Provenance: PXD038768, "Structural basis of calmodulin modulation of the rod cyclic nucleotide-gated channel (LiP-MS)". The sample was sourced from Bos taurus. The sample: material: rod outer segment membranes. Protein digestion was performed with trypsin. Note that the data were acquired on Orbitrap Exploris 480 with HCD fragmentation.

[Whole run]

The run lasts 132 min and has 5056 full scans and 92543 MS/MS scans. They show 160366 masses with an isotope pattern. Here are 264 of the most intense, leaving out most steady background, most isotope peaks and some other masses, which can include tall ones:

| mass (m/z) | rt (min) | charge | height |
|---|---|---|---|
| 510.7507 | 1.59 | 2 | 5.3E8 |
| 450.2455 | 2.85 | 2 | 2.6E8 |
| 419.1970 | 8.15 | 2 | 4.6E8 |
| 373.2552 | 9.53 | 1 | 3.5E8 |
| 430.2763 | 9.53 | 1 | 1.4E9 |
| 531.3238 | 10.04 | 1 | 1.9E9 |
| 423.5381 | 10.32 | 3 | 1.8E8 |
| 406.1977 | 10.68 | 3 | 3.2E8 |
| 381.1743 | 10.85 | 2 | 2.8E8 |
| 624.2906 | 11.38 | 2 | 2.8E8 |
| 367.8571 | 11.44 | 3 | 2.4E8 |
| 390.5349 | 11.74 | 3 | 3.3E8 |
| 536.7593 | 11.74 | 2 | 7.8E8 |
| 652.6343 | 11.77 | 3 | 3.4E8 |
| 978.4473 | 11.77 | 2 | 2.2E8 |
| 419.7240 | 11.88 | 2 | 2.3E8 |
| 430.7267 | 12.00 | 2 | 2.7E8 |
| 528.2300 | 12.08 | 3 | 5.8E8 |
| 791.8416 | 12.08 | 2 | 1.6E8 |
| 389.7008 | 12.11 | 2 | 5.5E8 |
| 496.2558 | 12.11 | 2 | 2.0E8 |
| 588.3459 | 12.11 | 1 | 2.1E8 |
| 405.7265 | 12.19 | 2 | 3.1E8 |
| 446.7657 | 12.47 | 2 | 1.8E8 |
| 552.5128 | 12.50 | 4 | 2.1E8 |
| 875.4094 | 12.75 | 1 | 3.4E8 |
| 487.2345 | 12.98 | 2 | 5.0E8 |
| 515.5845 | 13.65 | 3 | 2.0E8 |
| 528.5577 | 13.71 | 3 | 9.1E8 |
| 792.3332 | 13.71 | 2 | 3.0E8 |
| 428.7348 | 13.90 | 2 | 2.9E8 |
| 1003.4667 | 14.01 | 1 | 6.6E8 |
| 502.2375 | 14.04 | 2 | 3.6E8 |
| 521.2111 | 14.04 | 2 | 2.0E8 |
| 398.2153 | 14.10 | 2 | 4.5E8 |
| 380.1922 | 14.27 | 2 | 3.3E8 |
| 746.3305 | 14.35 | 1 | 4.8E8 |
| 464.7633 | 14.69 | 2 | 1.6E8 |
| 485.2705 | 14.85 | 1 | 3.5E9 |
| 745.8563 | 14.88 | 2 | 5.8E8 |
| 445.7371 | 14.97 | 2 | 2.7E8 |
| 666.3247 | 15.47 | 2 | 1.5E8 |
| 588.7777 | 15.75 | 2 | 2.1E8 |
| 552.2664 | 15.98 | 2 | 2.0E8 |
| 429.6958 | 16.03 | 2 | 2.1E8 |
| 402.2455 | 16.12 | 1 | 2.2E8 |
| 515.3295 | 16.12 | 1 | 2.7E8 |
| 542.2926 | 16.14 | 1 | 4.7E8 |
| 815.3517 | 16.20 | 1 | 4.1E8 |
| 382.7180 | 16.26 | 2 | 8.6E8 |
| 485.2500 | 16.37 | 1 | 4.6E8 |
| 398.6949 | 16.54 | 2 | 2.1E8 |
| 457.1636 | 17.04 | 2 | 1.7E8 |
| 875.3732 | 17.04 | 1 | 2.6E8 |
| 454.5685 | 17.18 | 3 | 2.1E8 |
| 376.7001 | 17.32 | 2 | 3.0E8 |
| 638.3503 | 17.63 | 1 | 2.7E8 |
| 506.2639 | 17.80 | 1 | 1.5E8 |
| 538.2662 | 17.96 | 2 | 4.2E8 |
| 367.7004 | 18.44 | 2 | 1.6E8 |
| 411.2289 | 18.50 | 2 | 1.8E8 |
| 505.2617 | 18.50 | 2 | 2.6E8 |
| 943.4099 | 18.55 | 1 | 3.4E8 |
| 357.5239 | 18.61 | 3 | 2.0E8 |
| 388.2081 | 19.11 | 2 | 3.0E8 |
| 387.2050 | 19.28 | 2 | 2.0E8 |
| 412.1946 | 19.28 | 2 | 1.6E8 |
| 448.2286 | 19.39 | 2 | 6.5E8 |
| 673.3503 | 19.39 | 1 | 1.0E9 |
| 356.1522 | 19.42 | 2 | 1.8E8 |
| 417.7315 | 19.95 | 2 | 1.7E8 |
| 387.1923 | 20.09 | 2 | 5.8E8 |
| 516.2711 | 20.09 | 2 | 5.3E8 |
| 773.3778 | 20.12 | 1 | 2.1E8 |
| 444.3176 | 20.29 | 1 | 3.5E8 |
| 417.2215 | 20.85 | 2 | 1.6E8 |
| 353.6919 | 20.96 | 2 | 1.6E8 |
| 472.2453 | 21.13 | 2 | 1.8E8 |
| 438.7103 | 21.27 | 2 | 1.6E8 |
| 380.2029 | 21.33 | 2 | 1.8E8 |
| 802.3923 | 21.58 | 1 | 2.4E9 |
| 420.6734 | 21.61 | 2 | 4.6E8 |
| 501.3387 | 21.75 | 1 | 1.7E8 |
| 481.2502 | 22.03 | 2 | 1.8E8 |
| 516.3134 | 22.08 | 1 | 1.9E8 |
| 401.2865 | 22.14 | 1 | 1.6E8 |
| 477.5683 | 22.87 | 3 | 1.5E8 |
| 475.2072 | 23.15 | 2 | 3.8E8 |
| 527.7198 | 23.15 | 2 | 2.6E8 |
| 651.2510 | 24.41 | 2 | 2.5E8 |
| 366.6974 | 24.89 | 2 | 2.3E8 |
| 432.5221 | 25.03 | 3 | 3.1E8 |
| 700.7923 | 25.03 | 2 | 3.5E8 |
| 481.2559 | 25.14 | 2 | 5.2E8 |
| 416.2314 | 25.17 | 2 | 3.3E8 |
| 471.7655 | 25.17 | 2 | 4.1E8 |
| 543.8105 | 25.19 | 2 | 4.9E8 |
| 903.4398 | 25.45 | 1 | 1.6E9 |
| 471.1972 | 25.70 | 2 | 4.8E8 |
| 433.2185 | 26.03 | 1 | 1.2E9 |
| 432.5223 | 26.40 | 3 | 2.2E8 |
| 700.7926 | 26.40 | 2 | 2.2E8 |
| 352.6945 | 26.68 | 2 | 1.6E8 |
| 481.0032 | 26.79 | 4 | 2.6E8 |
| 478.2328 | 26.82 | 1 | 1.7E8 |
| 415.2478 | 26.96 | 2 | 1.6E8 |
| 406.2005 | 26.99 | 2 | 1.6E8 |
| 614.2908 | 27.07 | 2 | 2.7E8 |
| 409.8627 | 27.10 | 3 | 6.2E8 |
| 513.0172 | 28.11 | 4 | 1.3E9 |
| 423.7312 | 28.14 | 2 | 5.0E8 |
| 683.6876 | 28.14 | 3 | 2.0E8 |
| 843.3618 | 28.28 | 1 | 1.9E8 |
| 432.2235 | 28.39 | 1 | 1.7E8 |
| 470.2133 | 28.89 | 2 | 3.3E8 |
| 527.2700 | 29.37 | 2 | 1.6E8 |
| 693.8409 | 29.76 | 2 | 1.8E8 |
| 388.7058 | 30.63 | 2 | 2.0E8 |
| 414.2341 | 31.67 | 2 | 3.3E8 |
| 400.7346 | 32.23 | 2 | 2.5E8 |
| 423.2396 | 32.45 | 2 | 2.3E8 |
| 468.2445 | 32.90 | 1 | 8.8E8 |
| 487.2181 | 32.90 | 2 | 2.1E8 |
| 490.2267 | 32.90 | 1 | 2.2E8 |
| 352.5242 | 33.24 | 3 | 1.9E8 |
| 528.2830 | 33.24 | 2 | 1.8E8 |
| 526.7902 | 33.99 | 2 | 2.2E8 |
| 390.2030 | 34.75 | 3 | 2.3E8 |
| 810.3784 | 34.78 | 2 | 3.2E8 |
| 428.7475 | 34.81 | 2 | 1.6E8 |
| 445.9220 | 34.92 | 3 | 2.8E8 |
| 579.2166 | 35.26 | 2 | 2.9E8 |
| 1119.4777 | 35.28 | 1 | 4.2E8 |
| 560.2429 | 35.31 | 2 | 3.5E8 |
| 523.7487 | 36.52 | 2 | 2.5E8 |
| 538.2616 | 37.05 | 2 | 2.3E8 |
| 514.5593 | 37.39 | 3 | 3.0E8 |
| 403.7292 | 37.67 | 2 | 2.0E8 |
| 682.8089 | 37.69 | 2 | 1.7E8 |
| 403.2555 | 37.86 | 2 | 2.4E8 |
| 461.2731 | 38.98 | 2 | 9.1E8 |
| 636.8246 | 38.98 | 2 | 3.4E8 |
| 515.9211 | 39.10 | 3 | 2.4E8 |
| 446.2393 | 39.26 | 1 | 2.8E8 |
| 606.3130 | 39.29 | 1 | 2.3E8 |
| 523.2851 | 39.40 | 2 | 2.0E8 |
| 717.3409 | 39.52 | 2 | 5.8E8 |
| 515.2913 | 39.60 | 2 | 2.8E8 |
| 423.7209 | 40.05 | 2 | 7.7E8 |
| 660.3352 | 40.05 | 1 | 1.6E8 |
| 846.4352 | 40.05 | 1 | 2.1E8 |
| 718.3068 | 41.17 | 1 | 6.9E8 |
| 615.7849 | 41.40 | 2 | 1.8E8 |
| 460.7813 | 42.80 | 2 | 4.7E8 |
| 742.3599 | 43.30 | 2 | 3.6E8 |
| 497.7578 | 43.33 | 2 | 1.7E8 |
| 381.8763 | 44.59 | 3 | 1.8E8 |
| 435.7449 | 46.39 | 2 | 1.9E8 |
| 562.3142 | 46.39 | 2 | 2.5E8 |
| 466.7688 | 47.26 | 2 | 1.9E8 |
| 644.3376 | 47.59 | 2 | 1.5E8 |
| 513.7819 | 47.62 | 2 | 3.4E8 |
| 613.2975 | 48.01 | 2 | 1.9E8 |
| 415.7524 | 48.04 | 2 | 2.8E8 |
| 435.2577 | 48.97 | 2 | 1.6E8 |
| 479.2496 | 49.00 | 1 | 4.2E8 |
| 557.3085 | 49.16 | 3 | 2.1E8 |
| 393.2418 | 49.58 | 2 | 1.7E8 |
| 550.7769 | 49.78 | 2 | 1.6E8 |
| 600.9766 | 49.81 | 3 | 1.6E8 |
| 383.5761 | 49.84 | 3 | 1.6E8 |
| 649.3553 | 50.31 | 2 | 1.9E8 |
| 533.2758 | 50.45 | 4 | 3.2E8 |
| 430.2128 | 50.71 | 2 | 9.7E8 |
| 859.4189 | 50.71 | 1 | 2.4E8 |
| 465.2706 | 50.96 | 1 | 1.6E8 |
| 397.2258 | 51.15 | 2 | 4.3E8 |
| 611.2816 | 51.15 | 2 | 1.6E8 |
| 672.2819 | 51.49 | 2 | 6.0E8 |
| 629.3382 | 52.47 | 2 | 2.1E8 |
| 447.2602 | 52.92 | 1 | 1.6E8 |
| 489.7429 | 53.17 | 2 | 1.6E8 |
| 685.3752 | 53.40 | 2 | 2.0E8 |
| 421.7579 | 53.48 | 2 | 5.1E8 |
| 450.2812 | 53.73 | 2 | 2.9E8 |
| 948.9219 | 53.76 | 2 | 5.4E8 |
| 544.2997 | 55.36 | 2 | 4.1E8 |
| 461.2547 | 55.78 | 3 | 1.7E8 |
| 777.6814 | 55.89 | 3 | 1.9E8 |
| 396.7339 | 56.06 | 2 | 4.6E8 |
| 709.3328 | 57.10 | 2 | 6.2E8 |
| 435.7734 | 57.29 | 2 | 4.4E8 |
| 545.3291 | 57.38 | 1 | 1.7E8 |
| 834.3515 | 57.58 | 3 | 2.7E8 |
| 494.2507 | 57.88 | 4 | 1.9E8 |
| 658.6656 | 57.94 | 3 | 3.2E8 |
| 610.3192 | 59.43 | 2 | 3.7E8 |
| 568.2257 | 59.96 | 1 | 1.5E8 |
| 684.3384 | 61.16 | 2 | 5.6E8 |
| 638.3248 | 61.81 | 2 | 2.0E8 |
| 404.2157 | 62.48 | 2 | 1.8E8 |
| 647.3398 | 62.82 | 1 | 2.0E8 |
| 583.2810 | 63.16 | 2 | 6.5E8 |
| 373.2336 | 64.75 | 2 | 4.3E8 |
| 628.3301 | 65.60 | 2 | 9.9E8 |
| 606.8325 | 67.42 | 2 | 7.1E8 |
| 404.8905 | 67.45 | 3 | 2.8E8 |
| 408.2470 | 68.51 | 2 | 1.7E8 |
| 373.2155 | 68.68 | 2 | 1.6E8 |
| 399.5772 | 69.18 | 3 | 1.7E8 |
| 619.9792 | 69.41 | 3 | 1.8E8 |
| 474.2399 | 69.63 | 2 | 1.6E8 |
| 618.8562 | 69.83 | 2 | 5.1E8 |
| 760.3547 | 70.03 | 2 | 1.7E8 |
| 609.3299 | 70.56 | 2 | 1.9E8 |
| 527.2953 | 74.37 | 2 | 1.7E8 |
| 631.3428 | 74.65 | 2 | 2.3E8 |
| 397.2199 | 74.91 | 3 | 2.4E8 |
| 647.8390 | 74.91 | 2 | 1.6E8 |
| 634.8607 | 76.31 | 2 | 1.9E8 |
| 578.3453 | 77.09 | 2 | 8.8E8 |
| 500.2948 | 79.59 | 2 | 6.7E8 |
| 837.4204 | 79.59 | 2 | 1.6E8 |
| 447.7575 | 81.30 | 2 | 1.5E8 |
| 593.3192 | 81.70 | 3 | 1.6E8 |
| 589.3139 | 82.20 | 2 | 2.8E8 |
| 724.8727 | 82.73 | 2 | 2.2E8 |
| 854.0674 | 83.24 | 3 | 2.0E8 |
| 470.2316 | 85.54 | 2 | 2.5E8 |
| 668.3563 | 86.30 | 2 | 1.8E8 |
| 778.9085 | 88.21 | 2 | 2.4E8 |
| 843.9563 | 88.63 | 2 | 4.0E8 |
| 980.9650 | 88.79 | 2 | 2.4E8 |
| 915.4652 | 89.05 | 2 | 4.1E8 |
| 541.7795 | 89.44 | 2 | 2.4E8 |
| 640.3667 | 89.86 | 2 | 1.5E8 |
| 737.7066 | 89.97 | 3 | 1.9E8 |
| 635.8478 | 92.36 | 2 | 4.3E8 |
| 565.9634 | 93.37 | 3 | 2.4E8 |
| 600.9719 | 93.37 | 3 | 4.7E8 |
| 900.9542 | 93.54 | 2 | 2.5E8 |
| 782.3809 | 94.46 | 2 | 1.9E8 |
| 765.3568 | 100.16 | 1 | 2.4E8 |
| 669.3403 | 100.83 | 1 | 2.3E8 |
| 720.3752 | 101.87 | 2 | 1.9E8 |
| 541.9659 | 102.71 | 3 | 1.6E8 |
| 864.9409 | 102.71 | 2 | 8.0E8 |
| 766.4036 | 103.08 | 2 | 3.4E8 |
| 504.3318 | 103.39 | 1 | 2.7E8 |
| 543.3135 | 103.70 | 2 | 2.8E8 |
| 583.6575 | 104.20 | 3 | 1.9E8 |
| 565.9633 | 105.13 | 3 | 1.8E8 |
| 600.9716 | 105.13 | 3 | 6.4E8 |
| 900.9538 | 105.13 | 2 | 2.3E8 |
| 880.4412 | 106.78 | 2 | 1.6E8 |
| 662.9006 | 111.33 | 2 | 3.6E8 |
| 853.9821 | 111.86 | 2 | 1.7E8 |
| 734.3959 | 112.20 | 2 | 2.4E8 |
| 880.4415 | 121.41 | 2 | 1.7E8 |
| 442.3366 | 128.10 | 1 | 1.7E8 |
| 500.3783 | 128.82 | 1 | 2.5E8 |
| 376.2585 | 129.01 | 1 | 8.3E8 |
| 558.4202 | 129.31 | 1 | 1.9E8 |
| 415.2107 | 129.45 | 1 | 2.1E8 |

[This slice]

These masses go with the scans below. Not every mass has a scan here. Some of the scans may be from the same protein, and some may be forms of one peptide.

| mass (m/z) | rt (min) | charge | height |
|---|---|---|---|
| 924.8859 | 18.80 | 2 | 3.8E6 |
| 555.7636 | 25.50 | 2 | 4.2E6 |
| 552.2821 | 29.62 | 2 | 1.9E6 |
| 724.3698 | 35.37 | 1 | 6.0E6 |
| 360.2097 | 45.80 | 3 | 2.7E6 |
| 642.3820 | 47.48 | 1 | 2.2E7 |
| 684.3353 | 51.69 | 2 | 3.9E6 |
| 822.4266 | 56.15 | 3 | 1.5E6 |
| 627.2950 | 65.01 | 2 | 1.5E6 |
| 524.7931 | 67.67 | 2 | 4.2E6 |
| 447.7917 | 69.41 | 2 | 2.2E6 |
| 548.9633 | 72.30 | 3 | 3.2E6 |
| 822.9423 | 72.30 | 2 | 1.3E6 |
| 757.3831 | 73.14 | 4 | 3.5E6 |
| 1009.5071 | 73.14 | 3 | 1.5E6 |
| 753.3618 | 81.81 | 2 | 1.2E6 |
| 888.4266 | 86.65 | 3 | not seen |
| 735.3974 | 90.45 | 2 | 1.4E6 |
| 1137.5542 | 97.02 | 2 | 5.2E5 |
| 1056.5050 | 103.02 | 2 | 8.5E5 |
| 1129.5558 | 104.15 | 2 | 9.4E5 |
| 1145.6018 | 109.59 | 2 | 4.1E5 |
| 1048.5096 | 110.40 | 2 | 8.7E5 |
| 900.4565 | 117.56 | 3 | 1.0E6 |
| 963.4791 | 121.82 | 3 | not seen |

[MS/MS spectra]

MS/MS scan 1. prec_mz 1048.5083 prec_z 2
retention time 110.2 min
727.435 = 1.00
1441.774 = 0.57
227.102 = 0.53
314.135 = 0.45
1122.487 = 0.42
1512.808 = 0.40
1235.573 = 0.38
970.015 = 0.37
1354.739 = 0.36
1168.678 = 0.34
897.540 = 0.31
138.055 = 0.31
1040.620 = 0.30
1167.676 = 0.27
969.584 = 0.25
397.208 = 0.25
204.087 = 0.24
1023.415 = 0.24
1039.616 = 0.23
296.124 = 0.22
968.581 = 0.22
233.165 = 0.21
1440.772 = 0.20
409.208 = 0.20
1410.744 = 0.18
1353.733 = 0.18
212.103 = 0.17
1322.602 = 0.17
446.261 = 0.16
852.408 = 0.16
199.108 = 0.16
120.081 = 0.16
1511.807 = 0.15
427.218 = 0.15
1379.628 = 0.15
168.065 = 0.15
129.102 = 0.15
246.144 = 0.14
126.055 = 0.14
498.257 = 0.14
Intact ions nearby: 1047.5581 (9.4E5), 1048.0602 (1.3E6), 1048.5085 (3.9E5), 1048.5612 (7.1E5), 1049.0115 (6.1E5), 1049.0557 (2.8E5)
Fragment assignments: 246.144: y2 +IN | 1023.415: b9 | 1122.487: b10 +V | 1235.573: b11 +L | 1322.602: b12 +S | 1379.628: b13 +G | 852.408: b16++ +PNL | 120.081: imm. F
Candidate: VDDEMPQHAVLSGPNLFIN (90%)

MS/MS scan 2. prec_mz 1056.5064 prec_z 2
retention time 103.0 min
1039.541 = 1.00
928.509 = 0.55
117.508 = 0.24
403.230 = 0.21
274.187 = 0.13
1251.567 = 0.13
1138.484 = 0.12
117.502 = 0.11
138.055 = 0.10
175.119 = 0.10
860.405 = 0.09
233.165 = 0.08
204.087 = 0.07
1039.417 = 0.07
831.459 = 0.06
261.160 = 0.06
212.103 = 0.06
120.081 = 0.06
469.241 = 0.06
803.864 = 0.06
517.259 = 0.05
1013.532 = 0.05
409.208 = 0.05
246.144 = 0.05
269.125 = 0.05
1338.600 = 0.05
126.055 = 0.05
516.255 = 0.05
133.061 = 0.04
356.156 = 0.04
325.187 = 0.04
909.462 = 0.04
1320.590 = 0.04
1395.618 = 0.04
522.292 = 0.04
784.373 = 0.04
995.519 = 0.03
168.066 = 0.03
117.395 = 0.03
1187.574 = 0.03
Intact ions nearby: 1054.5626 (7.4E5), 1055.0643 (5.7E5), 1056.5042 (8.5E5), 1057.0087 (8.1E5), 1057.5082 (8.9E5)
Against scan 1, this peptide measures about 16.00 Da heavier. Recurring here: scan 1's y2. Moved by the same mass: scan 1's b9 to 1039.417, b10 to 1138.484, b11 to 1251.567, b12 to 1338.600, b13 to 1395.618.
Fragment assignments: 133.061: y1 +N | 246.144: y2 +I | 1039.417: b9 | 1138.484: b10 +V | 1251.567: b11 +L | 1338.600: b12 +S | 1395.618: b13 +G | 803.864: b15++ +PN | 860.405: b16++ +L | 1187.574: b11-CH4SO | 1320.590: b12-H2O | 120.081: imm. F
Candidate: VDDEM(+15.99)PQHAVLSGPNLFIN (98%)

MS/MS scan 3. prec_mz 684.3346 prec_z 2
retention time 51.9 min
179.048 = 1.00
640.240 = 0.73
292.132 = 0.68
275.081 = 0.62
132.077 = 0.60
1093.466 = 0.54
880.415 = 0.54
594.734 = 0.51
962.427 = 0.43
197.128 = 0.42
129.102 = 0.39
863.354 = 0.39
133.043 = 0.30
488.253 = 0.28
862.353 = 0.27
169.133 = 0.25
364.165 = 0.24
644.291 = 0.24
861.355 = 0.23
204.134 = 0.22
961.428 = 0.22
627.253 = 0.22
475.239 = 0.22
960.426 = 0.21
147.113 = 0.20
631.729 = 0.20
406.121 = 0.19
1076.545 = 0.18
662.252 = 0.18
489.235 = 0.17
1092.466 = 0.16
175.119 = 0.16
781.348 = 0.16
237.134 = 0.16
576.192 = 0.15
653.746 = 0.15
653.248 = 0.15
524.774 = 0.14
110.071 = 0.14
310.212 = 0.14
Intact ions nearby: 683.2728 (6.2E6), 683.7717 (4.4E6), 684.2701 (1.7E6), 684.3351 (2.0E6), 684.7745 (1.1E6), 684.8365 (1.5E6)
Fragment assignments: 179.048: y1 +C(+57.02) | 292.132: y2 +I | 488.253: y4 +PV | 237.134: b2 +VH | 781.348: b7 | 880.415: b8 +V | 489.235: b9++ +P | 1076.545: b10 +V | 310.212: PVI internal | 110.071: imm. H | 133.043: imm. C(cam)
Candidate: VHKEDDGVPVIC(+57.02) (99%)

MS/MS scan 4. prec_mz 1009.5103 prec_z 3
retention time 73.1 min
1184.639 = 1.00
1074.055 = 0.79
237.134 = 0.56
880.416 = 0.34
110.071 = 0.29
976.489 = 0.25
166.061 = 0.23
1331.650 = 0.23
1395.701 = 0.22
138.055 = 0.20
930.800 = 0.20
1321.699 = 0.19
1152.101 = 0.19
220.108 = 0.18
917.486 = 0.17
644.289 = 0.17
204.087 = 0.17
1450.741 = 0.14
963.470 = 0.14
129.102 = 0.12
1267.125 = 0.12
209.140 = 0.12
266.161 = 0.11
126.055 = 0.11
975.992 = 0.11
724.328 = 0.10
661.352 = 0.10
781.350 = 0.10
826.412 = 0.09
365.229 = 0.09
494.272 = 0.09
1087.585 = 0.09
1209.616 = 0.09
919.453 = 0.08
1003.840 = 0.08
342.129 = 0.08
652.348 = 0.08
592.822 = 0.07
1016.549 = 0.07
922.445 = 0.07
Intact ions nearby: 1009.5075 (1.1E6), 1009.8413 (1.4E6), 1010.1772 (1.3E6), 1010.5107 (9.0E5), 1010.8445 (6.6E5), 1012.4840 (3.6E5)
Relative to scan 3, this peptide measures about 1658.85 Da heavier. Shared peaks include that scan's b2, b7 and b8.
Fragment assignments: 917.486: y8 | 1016.549: y9 +V | 1087.585: y10 +A | 1184.639: y11 +P | 592.822: y11++ | 1321.699: y12 +H | 661.352: y12++ | 1450.741: y13 +E | 919.453: y16++ +C(+57.02)QV | 975.992: y17++ +I | 1074.055: y19++ +PV | 1152.101: y21++ +GV | 1209.616: y22++ +D | 1267.125: y23++ +D | 1331.650: y24++ +E | 1395.701: y25++ +K | 930.800: y25+++ | 976.489: y26+++ +H | 237.134: b2 +VH | 365.229: b3 +K | 494.272: b4 +E | 724.328: b6 +DD | 781.350: b7 +G | 880.416: b8 +V | 652.348: y12-H2O++ | 209.140: a2 | 1003.840: precursor-NH3+++ | 266.161: HK internal | 110.071: imm. H
Candidate: VHKEDDGVPVIC(+57.02)QVEHPAVTGNLQTQR (99%)

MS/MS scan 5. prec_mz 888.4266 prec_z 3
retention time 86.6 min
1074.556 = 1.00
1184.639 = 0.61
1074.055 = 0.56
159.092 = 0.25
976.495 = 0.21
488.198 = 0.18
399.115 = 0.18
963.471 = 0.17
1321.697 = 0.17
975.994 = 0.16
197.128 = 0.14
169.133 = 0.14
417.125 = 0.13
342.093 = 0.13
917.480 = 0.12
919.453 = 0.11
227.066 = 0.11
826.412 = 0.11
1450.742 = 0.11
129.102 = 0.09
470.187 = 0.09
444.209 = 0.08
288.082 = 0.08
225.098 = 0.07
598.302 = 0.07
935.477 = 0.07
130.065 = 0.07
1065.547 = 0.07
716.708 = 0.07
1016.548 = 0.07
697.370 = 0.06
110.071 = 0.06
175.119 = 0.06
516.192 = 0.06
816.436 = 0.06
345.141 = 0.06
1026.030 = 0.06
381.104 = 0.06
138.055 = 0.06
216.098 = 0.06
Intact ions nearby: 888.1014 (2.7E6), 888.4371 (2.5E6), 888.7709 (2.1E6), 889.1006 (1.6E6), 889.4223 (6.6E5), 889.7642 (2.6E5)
Fragment assignments: 175.119: y1 +R | 816.436: y7 | 917.480: y8 +T | 1016.548: y9 +V | 1184.639: y11 +PA | 1321.697: y12 +H | 1450.742: y13 +E | 919.453: y16++ +C(+57.02)QV | 975.994: y17++ +I | 1074.055: y19++ +PV | 417.125: b4 | 516.192: b5 +V | 1065.547: y19-NH3++ | 227.066: b2-H2O | 342.093: b3-H2O | 399.115: b4-H2O | 488.198: a5 | 169.133: VP-CO internal | 197.128: VP internal | 288.082: DDG internal | 598.302: PVIC(+57.02)Q internal | 697.370: PVIC(+57.02)QV internal | 110.071: imm. H | 976.495: y17++ M+1 | 1074.556: y19++ M+1
Candidate: EDDGVPVIC(+57.02)QVEHPAVTGNLQTQR via the M+1 peak (60%); EDDGVPVIC(+57.02)Q(+0.98)VEHPAVTGNLQTQR (10%)

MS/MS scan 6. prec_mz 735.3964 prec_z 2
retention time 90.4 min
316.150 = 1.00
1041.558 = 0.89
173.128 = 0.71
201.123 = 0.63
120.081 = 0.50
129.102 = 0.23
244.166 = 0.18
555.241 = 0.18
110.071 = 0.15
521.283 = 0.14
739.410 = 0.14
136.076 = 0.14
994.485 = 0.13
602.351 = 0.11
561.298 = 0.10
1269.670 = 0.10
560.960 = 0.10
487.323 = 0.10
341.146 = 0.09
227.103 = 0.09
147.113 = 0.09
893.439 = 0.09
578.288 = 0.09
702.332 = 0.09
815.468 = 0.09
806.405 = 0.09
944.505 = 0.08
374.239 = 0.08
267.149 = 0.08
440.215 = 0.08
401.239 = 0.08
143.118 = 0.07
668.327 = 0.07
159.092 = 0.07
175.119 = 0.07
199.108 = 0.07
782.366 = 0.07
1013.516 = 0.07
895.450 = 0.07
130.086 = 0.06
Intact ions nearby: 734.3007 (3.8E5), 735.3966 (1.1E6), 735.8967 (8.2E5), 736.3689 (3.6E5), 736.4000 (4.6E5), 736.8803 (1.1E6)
Fragment assignments: 147.113: y1 +K | 374.239: y3 +NL | 487.323: y4 +I | 602.351: y5 +D | 815.468: y7 +NV | 944.505: y8 +E | 1041.558: y9 +P | 521.283: y9++ | 1269.670: y11 +DI | 201.123: b2 +TV | 316.150: b3 +D | 129.102: y1-H2O | 130.086: y1-NH3 | 173.128: a2 | 199.108: PE-CO internal | 227.103: PE internal | 341.146: PEN internal | 440.215: PENV internal | 555.241: PENVD internal | 668.327: PENVDI internal
Candidate: TVDIPENVDINLK (99%)

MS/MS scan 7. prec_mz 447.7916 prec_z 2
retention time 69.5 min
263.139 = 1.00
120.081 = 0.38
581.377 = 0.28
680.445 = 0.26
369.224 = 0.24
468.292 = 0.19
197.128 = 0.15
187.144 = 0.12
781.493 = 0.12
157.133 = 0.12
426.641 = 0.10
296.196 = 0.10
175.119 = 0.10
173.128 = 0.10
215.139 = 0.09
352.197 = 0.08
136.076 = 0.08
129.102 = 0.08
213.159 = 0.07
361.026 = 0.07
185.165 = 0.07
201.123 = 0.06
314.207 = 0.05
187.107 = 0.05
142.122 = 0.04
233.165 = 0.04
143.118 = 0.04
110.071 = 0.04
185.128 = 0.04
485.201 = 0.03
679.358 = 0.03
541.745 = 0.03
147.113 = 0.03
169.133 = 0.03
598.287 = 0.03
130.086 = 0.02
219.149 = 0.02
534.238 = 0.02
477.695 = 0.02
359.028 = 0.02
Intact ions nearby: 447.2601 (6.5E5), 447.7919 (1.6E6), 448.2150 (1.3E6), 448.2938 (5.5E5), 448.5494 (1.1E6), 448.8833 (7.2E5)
Fragment assignments: 175.119: y1 +R | 369.224: y3 +PP | 468.292: y4 +V | 581.377: y5 +L | 680.445: y6 +V | 781.493: y7 +T | 215.139: b2 +IT | 314.207: b3 +V | 352.197: y3-NH3 | 197.128: b2-H2O | 296.196: b3-H2O | 187.144: a2
Candidate: ITVLVPPR (99%)

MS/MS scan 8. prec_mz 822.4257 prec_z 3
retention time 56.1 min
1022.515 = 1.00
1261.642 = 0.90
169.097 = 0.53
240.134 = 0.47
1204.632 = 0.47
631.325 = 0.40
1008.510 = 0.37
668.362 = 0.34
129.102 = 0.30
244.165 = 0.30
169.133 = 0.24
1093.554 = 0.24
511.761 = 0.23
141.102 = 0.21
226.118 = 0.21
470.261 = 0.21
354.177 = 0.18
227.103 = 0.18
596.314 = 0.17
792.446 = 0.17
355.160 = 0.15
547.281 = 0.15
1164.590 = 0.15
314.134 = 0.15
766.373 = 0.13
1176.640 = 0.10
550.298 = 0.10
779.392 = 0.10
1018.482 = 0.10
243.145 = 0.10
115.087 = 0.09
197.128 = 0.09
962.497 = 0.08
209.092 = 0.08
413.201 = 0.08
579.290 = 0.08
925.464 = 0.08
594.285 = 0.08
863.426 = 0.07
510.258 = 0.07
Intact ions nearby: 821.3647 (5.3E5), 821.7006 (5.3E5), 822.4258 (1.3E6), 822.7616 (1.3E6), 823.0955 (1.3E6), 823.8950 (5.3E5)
Fragment assignments: 244.165: y2 +PK | 470.261: y4 +PE | 668.362: y6 +PT | 925.464: y8 +EQ | 1022.515: y9 +P | 511.761: y9++ | 1093.554: y10 +A | 547.281: y10++ | 1164.590: y11 +A | 1261.642: y12 +P | 631.325: y12++ | 243.145: b2 +NK | 596.314: b5 +PQQ | 1008.510: b9 | 1204.632: b11 +PV | 129.102: y1-H2O | 779.392: y7-NH3 | 226.118: b2-NH3 | 579.290: b5-NH3 | 1176.640: a11 | 141.102: PA-CO internal | 169.097: PA internal | 169.133: PV-CO internal | 197.128: PV internal | 209.092: EP-H2O internal | 227.103: EP internal | 240.134: PAA internal | 314.134: SEP internal | 354.177: PQQ internal | 355.160: PEQ internal | 413.201: PVSE internal | 510.258: PVSEP internal | 550.298: PQQPV internal | 594.285: PAAPEQ internal
Candidate: NKPQQPVSEPVPAAPEQPTPEPK (99%)

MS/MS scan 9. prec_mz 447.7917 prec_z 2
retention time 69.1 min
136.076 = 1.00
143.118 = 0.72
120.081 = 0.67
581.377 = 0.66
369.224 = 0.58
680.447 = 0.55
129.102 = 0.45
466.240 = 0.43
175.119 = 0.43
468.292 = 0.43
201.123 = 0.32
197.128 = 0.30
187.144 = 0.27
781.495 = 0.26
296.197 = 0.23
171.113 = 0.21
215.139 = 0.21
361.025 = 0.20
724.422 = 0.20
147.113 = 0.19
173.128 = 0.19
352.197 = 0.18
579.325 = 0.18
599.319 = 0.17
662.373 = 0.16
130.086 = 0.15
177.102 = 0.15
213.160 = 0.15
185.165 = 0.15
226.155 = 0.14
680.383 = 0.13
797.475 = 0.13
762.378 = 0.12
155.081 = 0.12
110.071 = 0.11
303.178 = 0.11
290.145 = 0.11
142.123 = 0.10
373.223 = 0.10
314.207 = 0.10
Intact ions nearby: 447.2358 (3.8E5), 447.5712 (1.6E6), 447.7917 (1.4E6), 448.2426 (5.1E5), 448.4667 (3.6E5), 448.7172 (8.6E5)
Same precursor as scan 7 and at about the same time. The peaks in common include that scan's b2, b3, y1, y3, y4, y5, y6 and y7.
Fragment assignments: 175.119: y1 +R | 369.224: y3 +PP | 468.292: y4 +V | 581.377: y5 +L | 680.447: y6 +V | 781.495: y7 +T | 215.139: b2 +IT | 314.207: b3 +V | 352.197: y3-NH3 | 197.128: b2-H2O | 296.197: b3-H2O | 187.144: a2
Candidate: ITVLVPPR (99%)

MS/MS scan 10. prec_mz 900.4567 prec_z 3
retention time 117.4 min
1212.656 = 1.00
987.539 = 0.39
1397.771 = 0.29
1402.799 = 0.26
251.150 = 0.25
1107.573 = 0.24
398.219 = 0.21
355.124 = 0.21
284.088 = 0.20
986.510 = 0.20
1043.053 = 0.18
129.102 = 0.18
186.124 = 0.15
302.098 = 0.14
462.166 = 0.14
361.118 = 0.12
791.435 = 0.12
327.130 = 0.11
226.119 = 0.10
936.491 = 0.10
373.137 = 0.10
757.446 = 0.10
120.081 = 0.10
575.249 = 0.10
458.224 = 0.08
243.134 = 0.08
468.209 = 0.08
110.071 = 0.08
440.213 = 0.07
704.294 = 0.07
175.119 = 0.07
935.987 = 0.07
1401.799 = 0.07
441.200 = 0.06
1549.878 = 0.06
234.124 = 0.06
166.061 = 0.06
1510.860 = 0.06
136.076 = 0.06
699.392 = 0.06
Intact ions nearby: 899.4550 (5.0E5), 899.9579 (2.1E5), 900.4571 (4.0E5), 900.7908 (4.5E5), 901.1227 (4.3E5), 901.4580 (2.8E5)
Fragment assignments: 175.119: y1 +R | 987.539: y8 | 1212.656: y10 +PQ | 1397.771: y12 +GK | 699.392: y12++ | 1510.860: y13 +I | 935.987: y16++ +C(+57.02)EA | 986.510: y17++ +T | 1043.053: y18++ +L | 1107.573: y19++ +E | 302.098: b3 +EGD | 373.137: b4 +A | 284.088: b3-H2O | 355.124: b4-H2O | 468.209: b5-H2O | 186.124: GK internal | 226.119: PQ internal | 243.134: LE internal | 361.118: C(+57.02)EA internal | 462.166: TC(+57.02)EA internal | 936.491: y16++ M+1
Candidate: EGDALELTC(+57.02)EAIGKPQPVMVTWVR (99%)

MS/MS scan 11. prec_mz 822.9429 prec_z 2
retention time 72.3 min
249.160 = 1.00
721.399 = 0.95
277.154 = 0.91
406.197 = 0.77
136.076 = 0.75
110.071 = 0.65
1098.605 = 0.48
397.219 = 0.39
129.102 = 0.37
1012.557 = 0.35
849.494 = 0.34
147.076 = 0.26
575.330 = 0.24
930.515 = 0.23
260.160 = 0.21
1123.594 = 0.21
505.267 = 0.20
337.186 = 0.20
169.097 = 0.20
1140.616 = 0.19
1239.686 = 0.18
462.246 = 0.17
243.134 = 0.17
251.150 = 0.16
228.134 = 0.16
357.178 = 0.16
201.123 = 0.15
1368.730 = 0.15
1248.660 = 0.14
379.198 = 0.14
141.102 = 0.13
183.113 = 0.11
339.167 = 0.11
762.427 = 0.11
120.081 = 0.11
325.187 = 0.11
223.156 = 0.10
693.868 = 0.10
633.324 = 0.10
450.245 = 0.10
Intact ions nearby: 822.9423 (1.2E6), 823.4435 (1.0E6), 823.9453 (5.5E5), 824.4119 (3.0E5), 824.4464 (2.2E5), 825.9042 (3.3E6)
Fragment assignments: 147.076: y1 +Q | 260.160: y2 +I | 397.219: y3 +H | 721.399: y6 +PQV | 849.494: y7 +K | 1012.557: y8 +Y | 1140.616: y9 +Q | 1239.686: y10 +V | 1368.730: y11 +E | 277.154: b2 +YL | 406.197: b3 +E | 505.267: b4 +V | 633.324: b5 +Q | 1248.660: b10 | 243.134: y2-NH3 | 1123.594: y9-NH3 | 249.160: a2 | 223.156: HI-CO internal | 228.134: VQ internal | 251.150: HI internal | 325.187: PQV internal | 339.167: EVQ-H2O internal | 357.178: EVQ internal | 462.246: PQVH internal | 575.330: PQVHI internal | 110.071: imm. H | 136.076: imm. Y
Candidate: YLEVQYKPQVHIQ (99%)

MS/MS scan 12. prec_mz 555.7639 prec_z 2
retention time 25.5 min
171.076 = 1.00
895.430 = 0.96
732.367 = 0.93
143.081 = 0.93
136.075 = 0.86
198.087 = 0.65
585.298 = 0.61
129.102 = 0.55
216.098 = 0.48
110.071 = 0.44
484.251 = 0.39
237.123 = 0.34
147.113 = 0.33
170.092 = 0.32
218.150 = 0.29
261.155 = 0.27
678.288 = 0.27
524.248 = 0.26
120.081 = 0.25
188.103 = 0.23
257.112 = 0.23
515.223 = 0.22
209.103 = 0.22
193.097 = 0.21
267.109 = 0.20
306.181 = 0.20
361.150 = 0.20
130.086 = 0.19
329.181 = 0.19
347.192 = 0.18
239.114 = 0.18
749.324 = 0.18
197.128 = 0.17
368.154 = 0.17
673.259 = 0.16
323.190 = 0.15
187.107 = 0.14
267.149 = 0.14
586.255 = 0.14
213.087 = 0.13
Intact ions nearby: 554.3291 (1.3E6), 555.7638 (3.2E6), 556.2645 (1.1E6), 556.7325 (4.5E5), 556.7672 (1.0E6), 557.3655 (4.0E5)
Fragment assignments: 147.113: y1 +K | 218.150: y2 +A | 347.192: y3 +E | 484.251: y4 +H | 585.298: y5 +T | 732.367: y6 +F | 895.430: y7 +Y | 216.098: b2 +(+57.02)-GT | 129.102: y1-H2O | 130.086: y1-NH3 | 329.181: y3-H2O | 198.087: b2-H2O | 361.150: b3-H2O | 188.103: a2 | 239.114: TH internal | 267.109: HE internal | 368.154: THE internal | 515.223: FTHE internal | 110.071: imm. H | 120.081: imm. F | 136.075: imm. Y
Candidate: (+57.02)-GTYFTHEAK (70%)

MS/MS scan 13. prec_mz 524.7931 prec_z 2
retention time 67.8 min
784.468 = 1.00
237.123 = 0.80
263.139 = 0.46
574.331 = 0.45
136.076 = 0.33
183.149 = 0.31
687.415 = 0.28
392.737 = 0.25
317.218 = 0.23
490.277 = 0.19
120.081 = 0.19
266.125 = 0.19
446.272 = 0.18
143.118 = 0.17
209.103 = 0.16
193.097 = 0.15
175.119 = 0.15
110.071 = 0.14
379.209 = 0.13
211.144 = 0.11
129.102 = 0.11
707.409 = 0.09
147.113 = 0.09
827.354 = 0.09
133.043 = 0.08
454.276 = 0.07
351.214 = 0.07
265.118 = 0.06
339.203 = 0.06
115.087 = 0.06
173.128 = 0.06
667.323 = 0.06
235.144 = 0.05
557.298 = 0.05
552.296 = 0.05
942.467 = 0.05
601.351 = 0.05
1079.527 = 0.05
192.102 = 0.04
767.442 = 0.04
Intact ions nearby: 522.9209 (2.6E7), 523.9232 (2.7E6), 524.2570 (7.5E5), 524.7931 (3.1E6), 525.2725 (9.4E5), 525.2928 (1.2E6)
Fragment assignments: 175.119: y1 +R | 446.272: y4 +GLT | 574.331: y5 +Q | 687.415: y6 +L | 784.468: y7 +P | 392.737: y7++ | 265.118: b2 +TY | 767.442: y7-NH3 | 237.123: a2 | 183.149: PL-CO internal | 211.144: PL internal | 339.203: PLQ internal | 136.076: imm. Y
Candidate: TYPLQGLTR (99%)

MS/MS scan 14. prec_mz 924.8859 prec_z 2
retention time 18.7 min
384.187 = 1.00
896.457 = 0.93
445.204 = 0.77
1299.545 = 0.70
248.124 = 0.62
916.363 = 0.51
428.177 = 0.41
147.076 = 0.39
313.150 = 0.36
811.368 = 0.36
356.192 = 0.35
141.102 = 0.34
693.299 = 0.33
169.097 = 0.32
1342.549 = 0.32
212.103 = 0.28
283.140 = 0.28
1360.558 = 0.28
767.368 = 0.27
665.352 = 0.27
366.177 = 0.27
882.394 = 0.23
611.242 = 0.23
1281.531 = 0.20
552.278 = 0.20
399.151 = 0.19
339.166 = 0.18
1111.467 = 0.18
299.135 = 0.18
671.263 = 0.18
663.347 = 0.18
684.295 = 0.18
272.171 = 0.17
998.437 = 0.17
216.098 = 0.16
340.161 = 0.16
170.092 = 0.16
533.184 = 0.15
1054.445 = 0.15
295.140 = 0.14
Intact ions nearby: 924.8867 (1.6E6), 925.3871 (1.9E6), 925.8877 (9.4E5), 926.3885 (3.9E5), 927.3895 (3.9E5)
Fragment assignments: -
Candidate: none found

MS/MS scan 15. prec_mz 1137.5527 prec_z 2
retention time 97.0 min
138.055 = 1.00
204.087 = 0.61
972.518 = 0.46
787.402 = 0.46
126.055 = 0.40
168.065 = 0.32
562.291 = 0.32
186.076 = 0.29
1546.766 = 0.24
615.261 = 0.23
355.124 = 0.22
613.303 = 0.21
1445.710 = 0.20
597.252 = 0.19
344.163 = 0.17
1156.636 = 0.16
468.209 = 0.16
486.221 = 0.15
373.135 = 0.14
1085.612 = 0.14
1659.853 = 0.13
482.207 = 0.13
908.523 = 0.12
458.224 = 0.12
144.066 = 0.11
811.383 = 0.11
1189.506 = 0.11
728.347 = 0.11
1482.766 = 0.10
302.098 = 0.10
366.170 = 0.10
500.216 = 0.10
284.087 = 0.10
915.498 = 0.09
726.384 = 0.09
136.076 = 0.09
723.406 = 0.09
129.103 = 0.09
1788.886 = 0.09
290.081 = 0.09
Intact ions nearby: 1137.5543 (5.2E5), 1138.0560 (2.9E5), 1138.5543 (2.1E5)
Compared with scan 10, the neutral mass is about 425.26 Da lighter. Shared peaks include that scan's b3 and b4. Moved by the same mass: that scan's y8 to 562.291 (y5 here), y10 to 787.402 (y7 here), y12 to 972.518 (y9 here), y13 to 1085.612 (y10 here).
Fragment assignments: 366.170: y3 +M(+15.99)VT | 562.291: y5 +PV | 787.402: y7 +PQ | 915.498: y8 +K | 972.518: y9 +G | 1085.612: y10 +I | 1156.636: y11 +A | 1445.710: y13 +C(+57.02)E | 1546.766: y14 +T | 1659.853: y15 +L | 1788.886: y16 +E | 302.098: b3 +EGD | 373.135: b4 +A | 486.221: b5 +L | 615.261: b6 +E | 728.347: b7 +L | 1189.506: b11 | 723.406: y7-CH4SO | 908.523: y9-CH4SO | 1482.766: y14-CH4SO | 284.087: b3-H2O | 355.124: b4-H2O | 468.209: b5-H2O | 597.252: b6-H2O | 811.383: b8-H2O | 458.224: a5 | 290.081: C(+57.02)E internal | 344.163: PVM(+15.99) internal
Candidate: EGDALELTC(+57.02)EAIGKPQPVM(+15.99)VT (99%)

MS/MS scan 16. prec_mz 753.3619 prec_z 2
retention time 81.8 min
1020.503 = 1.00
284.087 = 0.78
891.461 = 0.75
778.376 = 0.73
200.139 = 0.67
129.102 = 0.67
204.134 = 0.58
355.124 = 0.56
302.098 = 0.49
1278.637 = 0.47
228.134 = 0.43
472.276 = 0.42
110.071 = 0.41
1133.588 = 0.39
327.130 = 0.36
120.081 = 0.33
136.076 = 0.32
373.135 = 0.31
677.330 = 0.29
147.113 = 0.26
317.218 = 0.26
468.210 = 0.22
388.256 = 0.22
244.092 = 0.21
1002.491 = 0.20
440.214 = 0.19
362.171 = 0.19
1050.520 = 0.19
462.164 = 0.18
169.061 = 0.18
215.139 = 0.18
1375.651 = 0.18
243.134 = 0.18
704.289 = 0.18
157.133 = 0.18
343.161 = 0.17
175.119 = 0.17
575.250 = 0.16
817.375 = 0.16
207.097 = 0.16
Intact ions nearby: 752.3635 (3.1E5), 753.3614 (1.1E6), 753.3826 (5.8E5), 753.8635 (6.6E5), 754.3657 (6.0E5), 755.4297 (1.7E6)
Relative to scan 10, the neutral mass is about 1193.64 Da lighter. Recurring here: scan 10's b3 and b4. Moved by the same mass: that scan's y12 to 204.134 (y2 here), y13 to 317.218 (y3 here).
Fragment assignments: 147.113: y1 +K | 204.134: y2 +G | 317.218: y3 +I | 388.256: y4 +A | 677.330: y6 +C(+57.02)E | 778.376: y7 +T | 891.461: y8 +L | 1020.503: y9 +E | 1133.588: y10 +L | 302.098: b3 +EGD | 373.135: b4 +A | 129.102: y1-H2O | 1002.491: y9-H2O | 169.061: b2-H2O | 284.087: b3-H2O | 355.124: b4-H2O | 468.210: b5-H2O | 215.139: LT internal | 243.134: LE internal | 244.092: GDA internal | 462.164: TC(+57.02)EA internal
Candidate: EGDALELTC(+57.02)EAIGK (99%)

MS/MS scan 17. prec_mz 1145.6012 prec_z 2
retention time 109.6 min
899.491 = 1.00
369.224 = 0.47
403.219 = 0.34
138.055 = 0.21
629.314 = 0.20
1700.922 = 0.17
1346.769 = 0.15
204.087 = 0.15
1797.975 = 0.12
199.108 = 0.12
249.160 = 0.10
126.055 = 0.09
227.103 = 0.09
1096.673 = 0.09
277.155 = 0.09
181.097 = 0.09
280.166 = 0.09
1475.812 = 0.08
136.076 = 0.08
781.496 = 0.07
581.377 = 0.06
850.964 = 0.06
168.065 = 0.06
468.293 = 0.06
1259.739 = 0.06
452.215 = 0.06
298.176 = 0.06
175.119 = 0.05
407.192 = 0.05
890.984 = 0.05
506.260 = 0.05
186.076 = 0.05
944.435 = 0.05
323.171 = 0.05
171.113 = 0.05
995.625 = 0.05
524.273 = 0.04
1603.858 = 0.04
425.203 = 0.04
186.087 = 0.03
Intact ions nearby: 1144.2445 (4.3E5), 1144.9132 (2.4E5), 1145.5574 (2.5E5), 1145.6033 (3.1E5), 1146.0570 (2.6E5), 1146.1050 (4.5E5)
Relative to scan 9, the neutral mass is about 1395.62 Da heavier. Recurring here: that scan's y1, y3, y4, y5 and y7.
Fragment assignments: 175.119: y1 +R | 369.224: y3 +PP | 468.293: y4 +V | 581.377: y5 +L | 781.496: y7 +TV | 995.625: y9 +TI | 1096.673: y10 +T | 1259.739: y11 +Y | 1346.769: y12 +S | 1475.812: y13 +E | 1603.858: y14 +Q | 1700.922: y15 +P | 850.964: y15++ | 1797.975: y16 +P | 899.491: y16++ | 277.155: b2 +LY | 944.435: b8 | 890.984: y16-NH3++ | 249.160: a2 | 323.171: PPQ internal | 452.215: PPQE internal | 136.076: imm. Y
Candidate: LYTDPPQESYTTITVLVPPR (99%)

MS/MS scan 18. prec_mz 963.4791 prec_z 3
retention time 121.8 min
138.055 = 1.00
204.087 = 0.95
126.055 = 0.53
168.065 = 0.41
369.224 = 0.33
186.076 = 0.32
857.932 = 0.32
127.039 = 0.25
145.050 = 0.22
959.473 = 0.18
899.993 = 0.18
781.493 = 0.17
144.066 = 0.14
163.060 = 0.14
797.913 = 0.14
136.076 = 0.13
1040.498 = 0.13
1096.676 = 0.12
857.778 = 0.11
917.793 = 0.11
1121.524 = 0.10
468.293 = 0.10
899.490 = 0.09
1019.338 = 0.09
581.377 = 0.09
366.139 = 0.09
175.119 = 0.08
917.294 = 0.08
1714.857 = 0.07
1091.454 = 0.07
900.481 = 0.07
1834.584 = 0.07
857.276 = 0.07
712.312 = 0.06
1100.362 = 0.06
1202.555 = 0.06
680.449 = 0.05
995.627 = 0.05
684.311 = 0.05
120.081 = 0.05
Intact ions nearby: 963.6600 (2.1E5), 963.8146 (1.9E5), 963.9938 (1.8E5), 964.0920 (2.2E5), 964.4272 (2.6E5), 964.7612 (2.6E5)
Against scan 17, the neutral mass is about 598.23 Da heavier. Recurring here: that scan's y1, y3, y4, y5, y7, y9, y10 and y16++.
Fragment assignments: 175.119: y1 +R | 369.224: y3 +PP | 468.293: y4 +V | 581.377: y5 +L | 680.449: y6 +V | 781.493: y7 +T | 995.627: y9 +TI | 1096.676: y10 +T | 899.490: y16++ | 712.312: b5 | 1091.454: b8 +YTD | 120.081: imm. F | 136.076: imm. Y | 899.993: y16++ M+1
Candidate: YFC(+57.02)QLYTDPPQESYTTITVLVPPR (90%)

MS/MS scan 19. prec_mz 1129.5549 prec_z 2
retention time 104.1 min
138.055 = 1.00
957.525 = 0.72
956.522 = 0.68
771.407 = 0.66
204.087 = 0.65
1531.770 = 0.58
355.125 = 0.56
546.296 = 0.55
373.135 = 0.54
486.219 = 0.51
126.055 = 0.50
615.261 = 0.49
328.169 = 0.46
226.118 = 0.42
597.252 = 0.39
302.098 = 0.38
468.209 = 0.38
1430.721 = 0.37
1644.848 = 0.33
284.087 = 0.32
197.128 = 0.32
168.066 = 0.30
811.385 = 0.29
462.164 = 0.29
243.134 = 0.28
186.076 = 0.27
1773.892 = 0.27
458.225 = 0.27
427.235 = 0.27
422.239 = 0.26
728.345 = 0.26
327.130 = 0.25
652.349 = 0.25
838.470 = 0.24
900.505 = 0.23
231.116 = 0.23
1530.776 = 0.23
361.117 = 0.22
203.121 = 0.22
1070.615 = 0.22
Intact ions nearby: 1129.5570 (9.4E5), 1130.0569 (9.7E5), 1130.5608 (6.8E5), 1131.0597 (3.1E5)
Against scan 15, this peptide measures about 16.00 Da lighter. Recurring here: scan 15's b3, b4, b5, b6 and b7. Shifted by that mass: that scan's y5 to 546.296, y7 to 771.407, y9 to 956.522, y14 to 1530.776.
Fragment assignments: 546.296: y5 | 771.407: y7 +PQ | 956.522: y9 +GK | 1530.776: y14 | 302.098: b3 +EGD | 373.135: b4 +A | 486.219: b5 +L | 615.261: b6 +E | 728.345: b7 +L | 284.087: b3-H2O | 355.125: b4-H2O | 468.209: b5-H2O | 597.252: b6-H2O | 811.385: b8-H2O | 458.225: a5 | 328.169: PVM internal | 361.117: C(+57.02)EA internal | 422.239: PQPV internal | 427.235: PVMV internal | 462.164: TC(+57.02)EA internal | 652.349: PQPVMV internal | 957.525: y9 M+1
Candidate: EGDALELTC(+57.02)EAIGKPQPVMVT (90%)

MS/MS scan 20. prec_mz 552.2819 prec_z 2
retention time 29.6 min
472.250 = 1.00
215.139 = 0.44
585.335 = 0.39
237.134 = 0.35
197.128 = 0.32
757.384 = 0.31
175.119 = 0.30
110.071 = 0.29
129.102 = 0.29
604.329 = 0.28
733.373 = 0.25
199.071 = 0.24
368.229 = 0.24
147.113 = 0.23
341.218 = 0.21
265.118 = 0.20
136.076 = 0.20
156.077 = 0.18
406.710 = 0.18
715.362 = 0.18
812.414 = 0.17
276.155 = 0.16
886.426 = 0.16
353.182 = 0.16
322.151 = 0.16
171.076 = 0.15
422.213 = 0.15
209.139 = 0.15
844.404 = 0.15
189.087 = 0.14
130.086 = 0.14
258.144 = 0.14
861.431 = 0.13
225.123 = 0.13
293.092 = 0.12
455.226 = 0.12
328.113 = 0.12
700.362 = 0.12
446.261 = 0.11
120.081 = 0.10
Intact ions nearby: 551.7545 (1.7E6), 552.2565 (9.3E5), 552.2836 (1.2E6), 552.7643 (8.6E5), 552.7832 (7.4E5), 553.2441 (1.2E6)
Fragment assignments: 147.113: y1 +K | 276.155: y2 +E | 446.261: y4 +AV | 604.329: y6 +SA | 733.373: y7 +E | 861.431: y8 +Q | 129.102: y1-H2O | 130.086: y1-NH3 | 258.144: y2-H2O | 715.362: y7-H2O | 844.404: y8-NH3 | 422.213: y8-H2O++ | 225.123: b2-H2O | 353.182: b3-H2O | 215.139: a2
Candidate: ELQESAAVEK (99%)

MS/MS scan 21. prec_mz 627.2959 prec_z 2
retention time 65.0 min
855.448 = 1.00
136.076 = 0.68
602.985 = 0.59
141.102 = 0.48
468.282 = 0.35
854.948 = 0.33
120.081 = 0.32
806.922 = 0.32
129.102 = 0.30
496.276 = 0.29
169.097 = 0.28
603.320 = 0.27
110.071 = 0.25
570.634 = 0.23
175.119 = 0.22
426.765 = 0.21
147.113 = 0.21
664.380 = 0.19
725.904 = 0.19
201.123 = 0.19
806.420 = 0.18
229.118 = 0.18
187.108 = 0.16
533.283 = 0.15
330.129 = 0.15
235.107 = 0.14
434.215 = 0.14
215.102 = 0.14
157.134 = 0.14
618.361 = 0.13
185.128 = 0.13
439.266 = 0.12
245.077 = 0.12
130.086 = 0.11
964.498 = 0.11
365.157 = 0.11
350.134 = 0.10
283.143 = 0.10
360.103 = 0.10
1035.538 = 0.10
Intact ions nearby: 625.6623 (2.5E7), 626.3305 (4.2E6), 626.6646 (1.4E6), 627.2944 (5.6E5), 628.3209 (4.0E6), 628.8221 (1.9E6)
Fragment assignments: 439.266: y4 | 664.380: y6 +PQ | 215.102: b2 +VD | 330.129: b3 +D | 187.108: a2 | 110.071: imm. H
Candidate: VDDEMPQHAVL (70%)

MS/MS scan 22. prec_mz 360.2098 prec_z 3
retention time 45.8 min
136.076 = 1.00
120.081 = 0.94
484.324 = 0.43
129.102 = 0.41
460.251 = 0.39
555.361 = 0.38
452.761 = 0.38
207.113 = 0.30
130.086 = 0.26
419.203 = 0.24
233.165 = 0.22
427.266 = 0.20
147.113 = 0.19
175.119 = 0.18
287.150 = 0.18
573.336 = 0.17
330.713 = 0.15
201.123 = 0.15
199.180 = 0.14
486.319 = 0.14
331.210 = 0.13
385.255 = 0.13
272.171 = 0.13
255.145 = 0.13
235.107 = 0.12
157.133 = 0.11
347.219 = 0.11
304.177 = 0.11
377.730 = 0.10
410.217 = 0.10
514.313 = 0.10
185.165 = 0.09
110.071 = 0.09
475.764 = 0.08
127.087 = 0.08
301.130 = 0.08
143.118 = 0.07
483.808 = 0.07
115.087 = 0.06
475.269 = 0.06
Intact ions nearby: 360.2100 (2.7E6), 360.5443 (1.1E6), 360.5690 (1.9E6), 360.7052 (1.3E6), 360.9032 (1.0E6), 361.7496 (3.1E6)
Fragment assignments: 147.113: y1 +K | 330.713: y5++ | 304.177: b2 +FR | 419.203: b3 +D | 410.217: b6++ +FRP | 129.102: y1-H2O | 130.086: y1-NH3 | 287.150: b2-NH3 | 514.313: FRPL internal | 120.081: imm. F
Candidate: FRDFRPLK (95%)

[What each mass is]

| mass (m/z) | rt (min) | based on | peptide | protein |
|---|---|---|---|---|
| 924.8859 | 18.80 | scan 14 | unlabelled | - |
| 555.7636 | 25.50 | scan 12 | (+57.02)-GTYFTHEAK (uncertain) | CADM1, if the peptide is right |
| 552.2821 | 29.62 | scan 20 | ELQESAAVEK | ABHD6 |
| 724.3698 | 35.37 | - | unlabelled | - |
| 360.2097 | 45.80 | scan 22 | FRDFRPLK | CADM1 |
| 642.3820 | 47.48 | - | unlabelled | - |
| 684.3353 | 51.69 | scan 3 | VHKEDDGVPVIC(+57.02) | CADM1 |
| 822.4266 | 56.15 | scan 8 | NKPQQPVSEPVPAAPEQPTPEPK | RPH3A |
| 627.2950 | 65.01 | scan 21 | VDDEMPQHAVL (uncertain) | CADM1, if the peptide is right |
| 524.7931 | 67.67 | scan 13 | TYPLQGLTR | CADM1 |
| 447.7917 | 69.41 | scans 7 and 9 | ITVLVPPR | CADM1 |
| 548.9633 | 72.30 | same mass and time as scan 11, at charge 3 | YLEVQYKPQVHIQ | CADM1 |
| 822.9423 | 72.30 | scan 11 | YLEVQYKPQVHIQ | CADM1 |
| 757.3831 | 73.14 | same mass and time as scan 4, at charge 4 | VHKEDDGVPVIC(+57.02)QVEHPAVTGNLQTQR | CADM1 |
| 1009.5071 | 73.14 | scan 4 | VHKEDDGVPVIC(+57.02)QVEHPAVTGNLQTQR | CADM1 |
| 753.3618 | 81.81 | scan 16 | EGDALELTC(+57.02)EAIGK | CADM1 |
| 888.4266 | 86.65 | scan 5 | EDDGVPVIC(+57.02)QVEHPAVTGNLQTQR via the M+1 peak (uncertain) | CADM1, if the peptide is right |
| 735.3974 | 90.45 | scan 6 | TVDIPENVDINLK | RPL9 |
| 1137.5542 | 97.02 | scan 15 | EGDALELTC(+57.02)EAIGKPQPVM(+15.99)VT | CADM1 |
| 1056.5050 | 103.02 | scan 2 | VDDEM(+15.99)PQHAVLSGPNLFIN | CADM1 |
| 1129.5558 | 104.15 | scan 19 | EGDALELTC(+57.02)EAIGKPQPVMVT | CADM1 |
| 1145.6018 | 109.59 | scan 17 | LYTDPPQESYTTITVLVPPR | CADM1 |
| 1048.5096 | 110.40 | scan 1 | VDDEMPQHAVLSGPNLFIN | CADM1 |
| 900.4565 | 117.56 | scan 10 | EGDALELTC(+57.02)EAIGKPQPVMVTWVR | CADM1 |
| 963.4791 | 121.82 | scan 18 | YFC(+57.02)QLYTDPPQESYTTITVLVPPR | CADM1 |

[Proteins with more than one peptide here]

- Scans 1, 2, 3, 4, 7, 9, 10, 11, 13, 15, 16, 17, 18, 19 and 22: 12 peptides of Cell adhesion molecule 1 (CADM1, A0AAA9SW30). These scans cover residues 89-96, 125-148, 212-251 and 253-304 of its 473 residues. Scans 5, 12 and 21 may belong here too.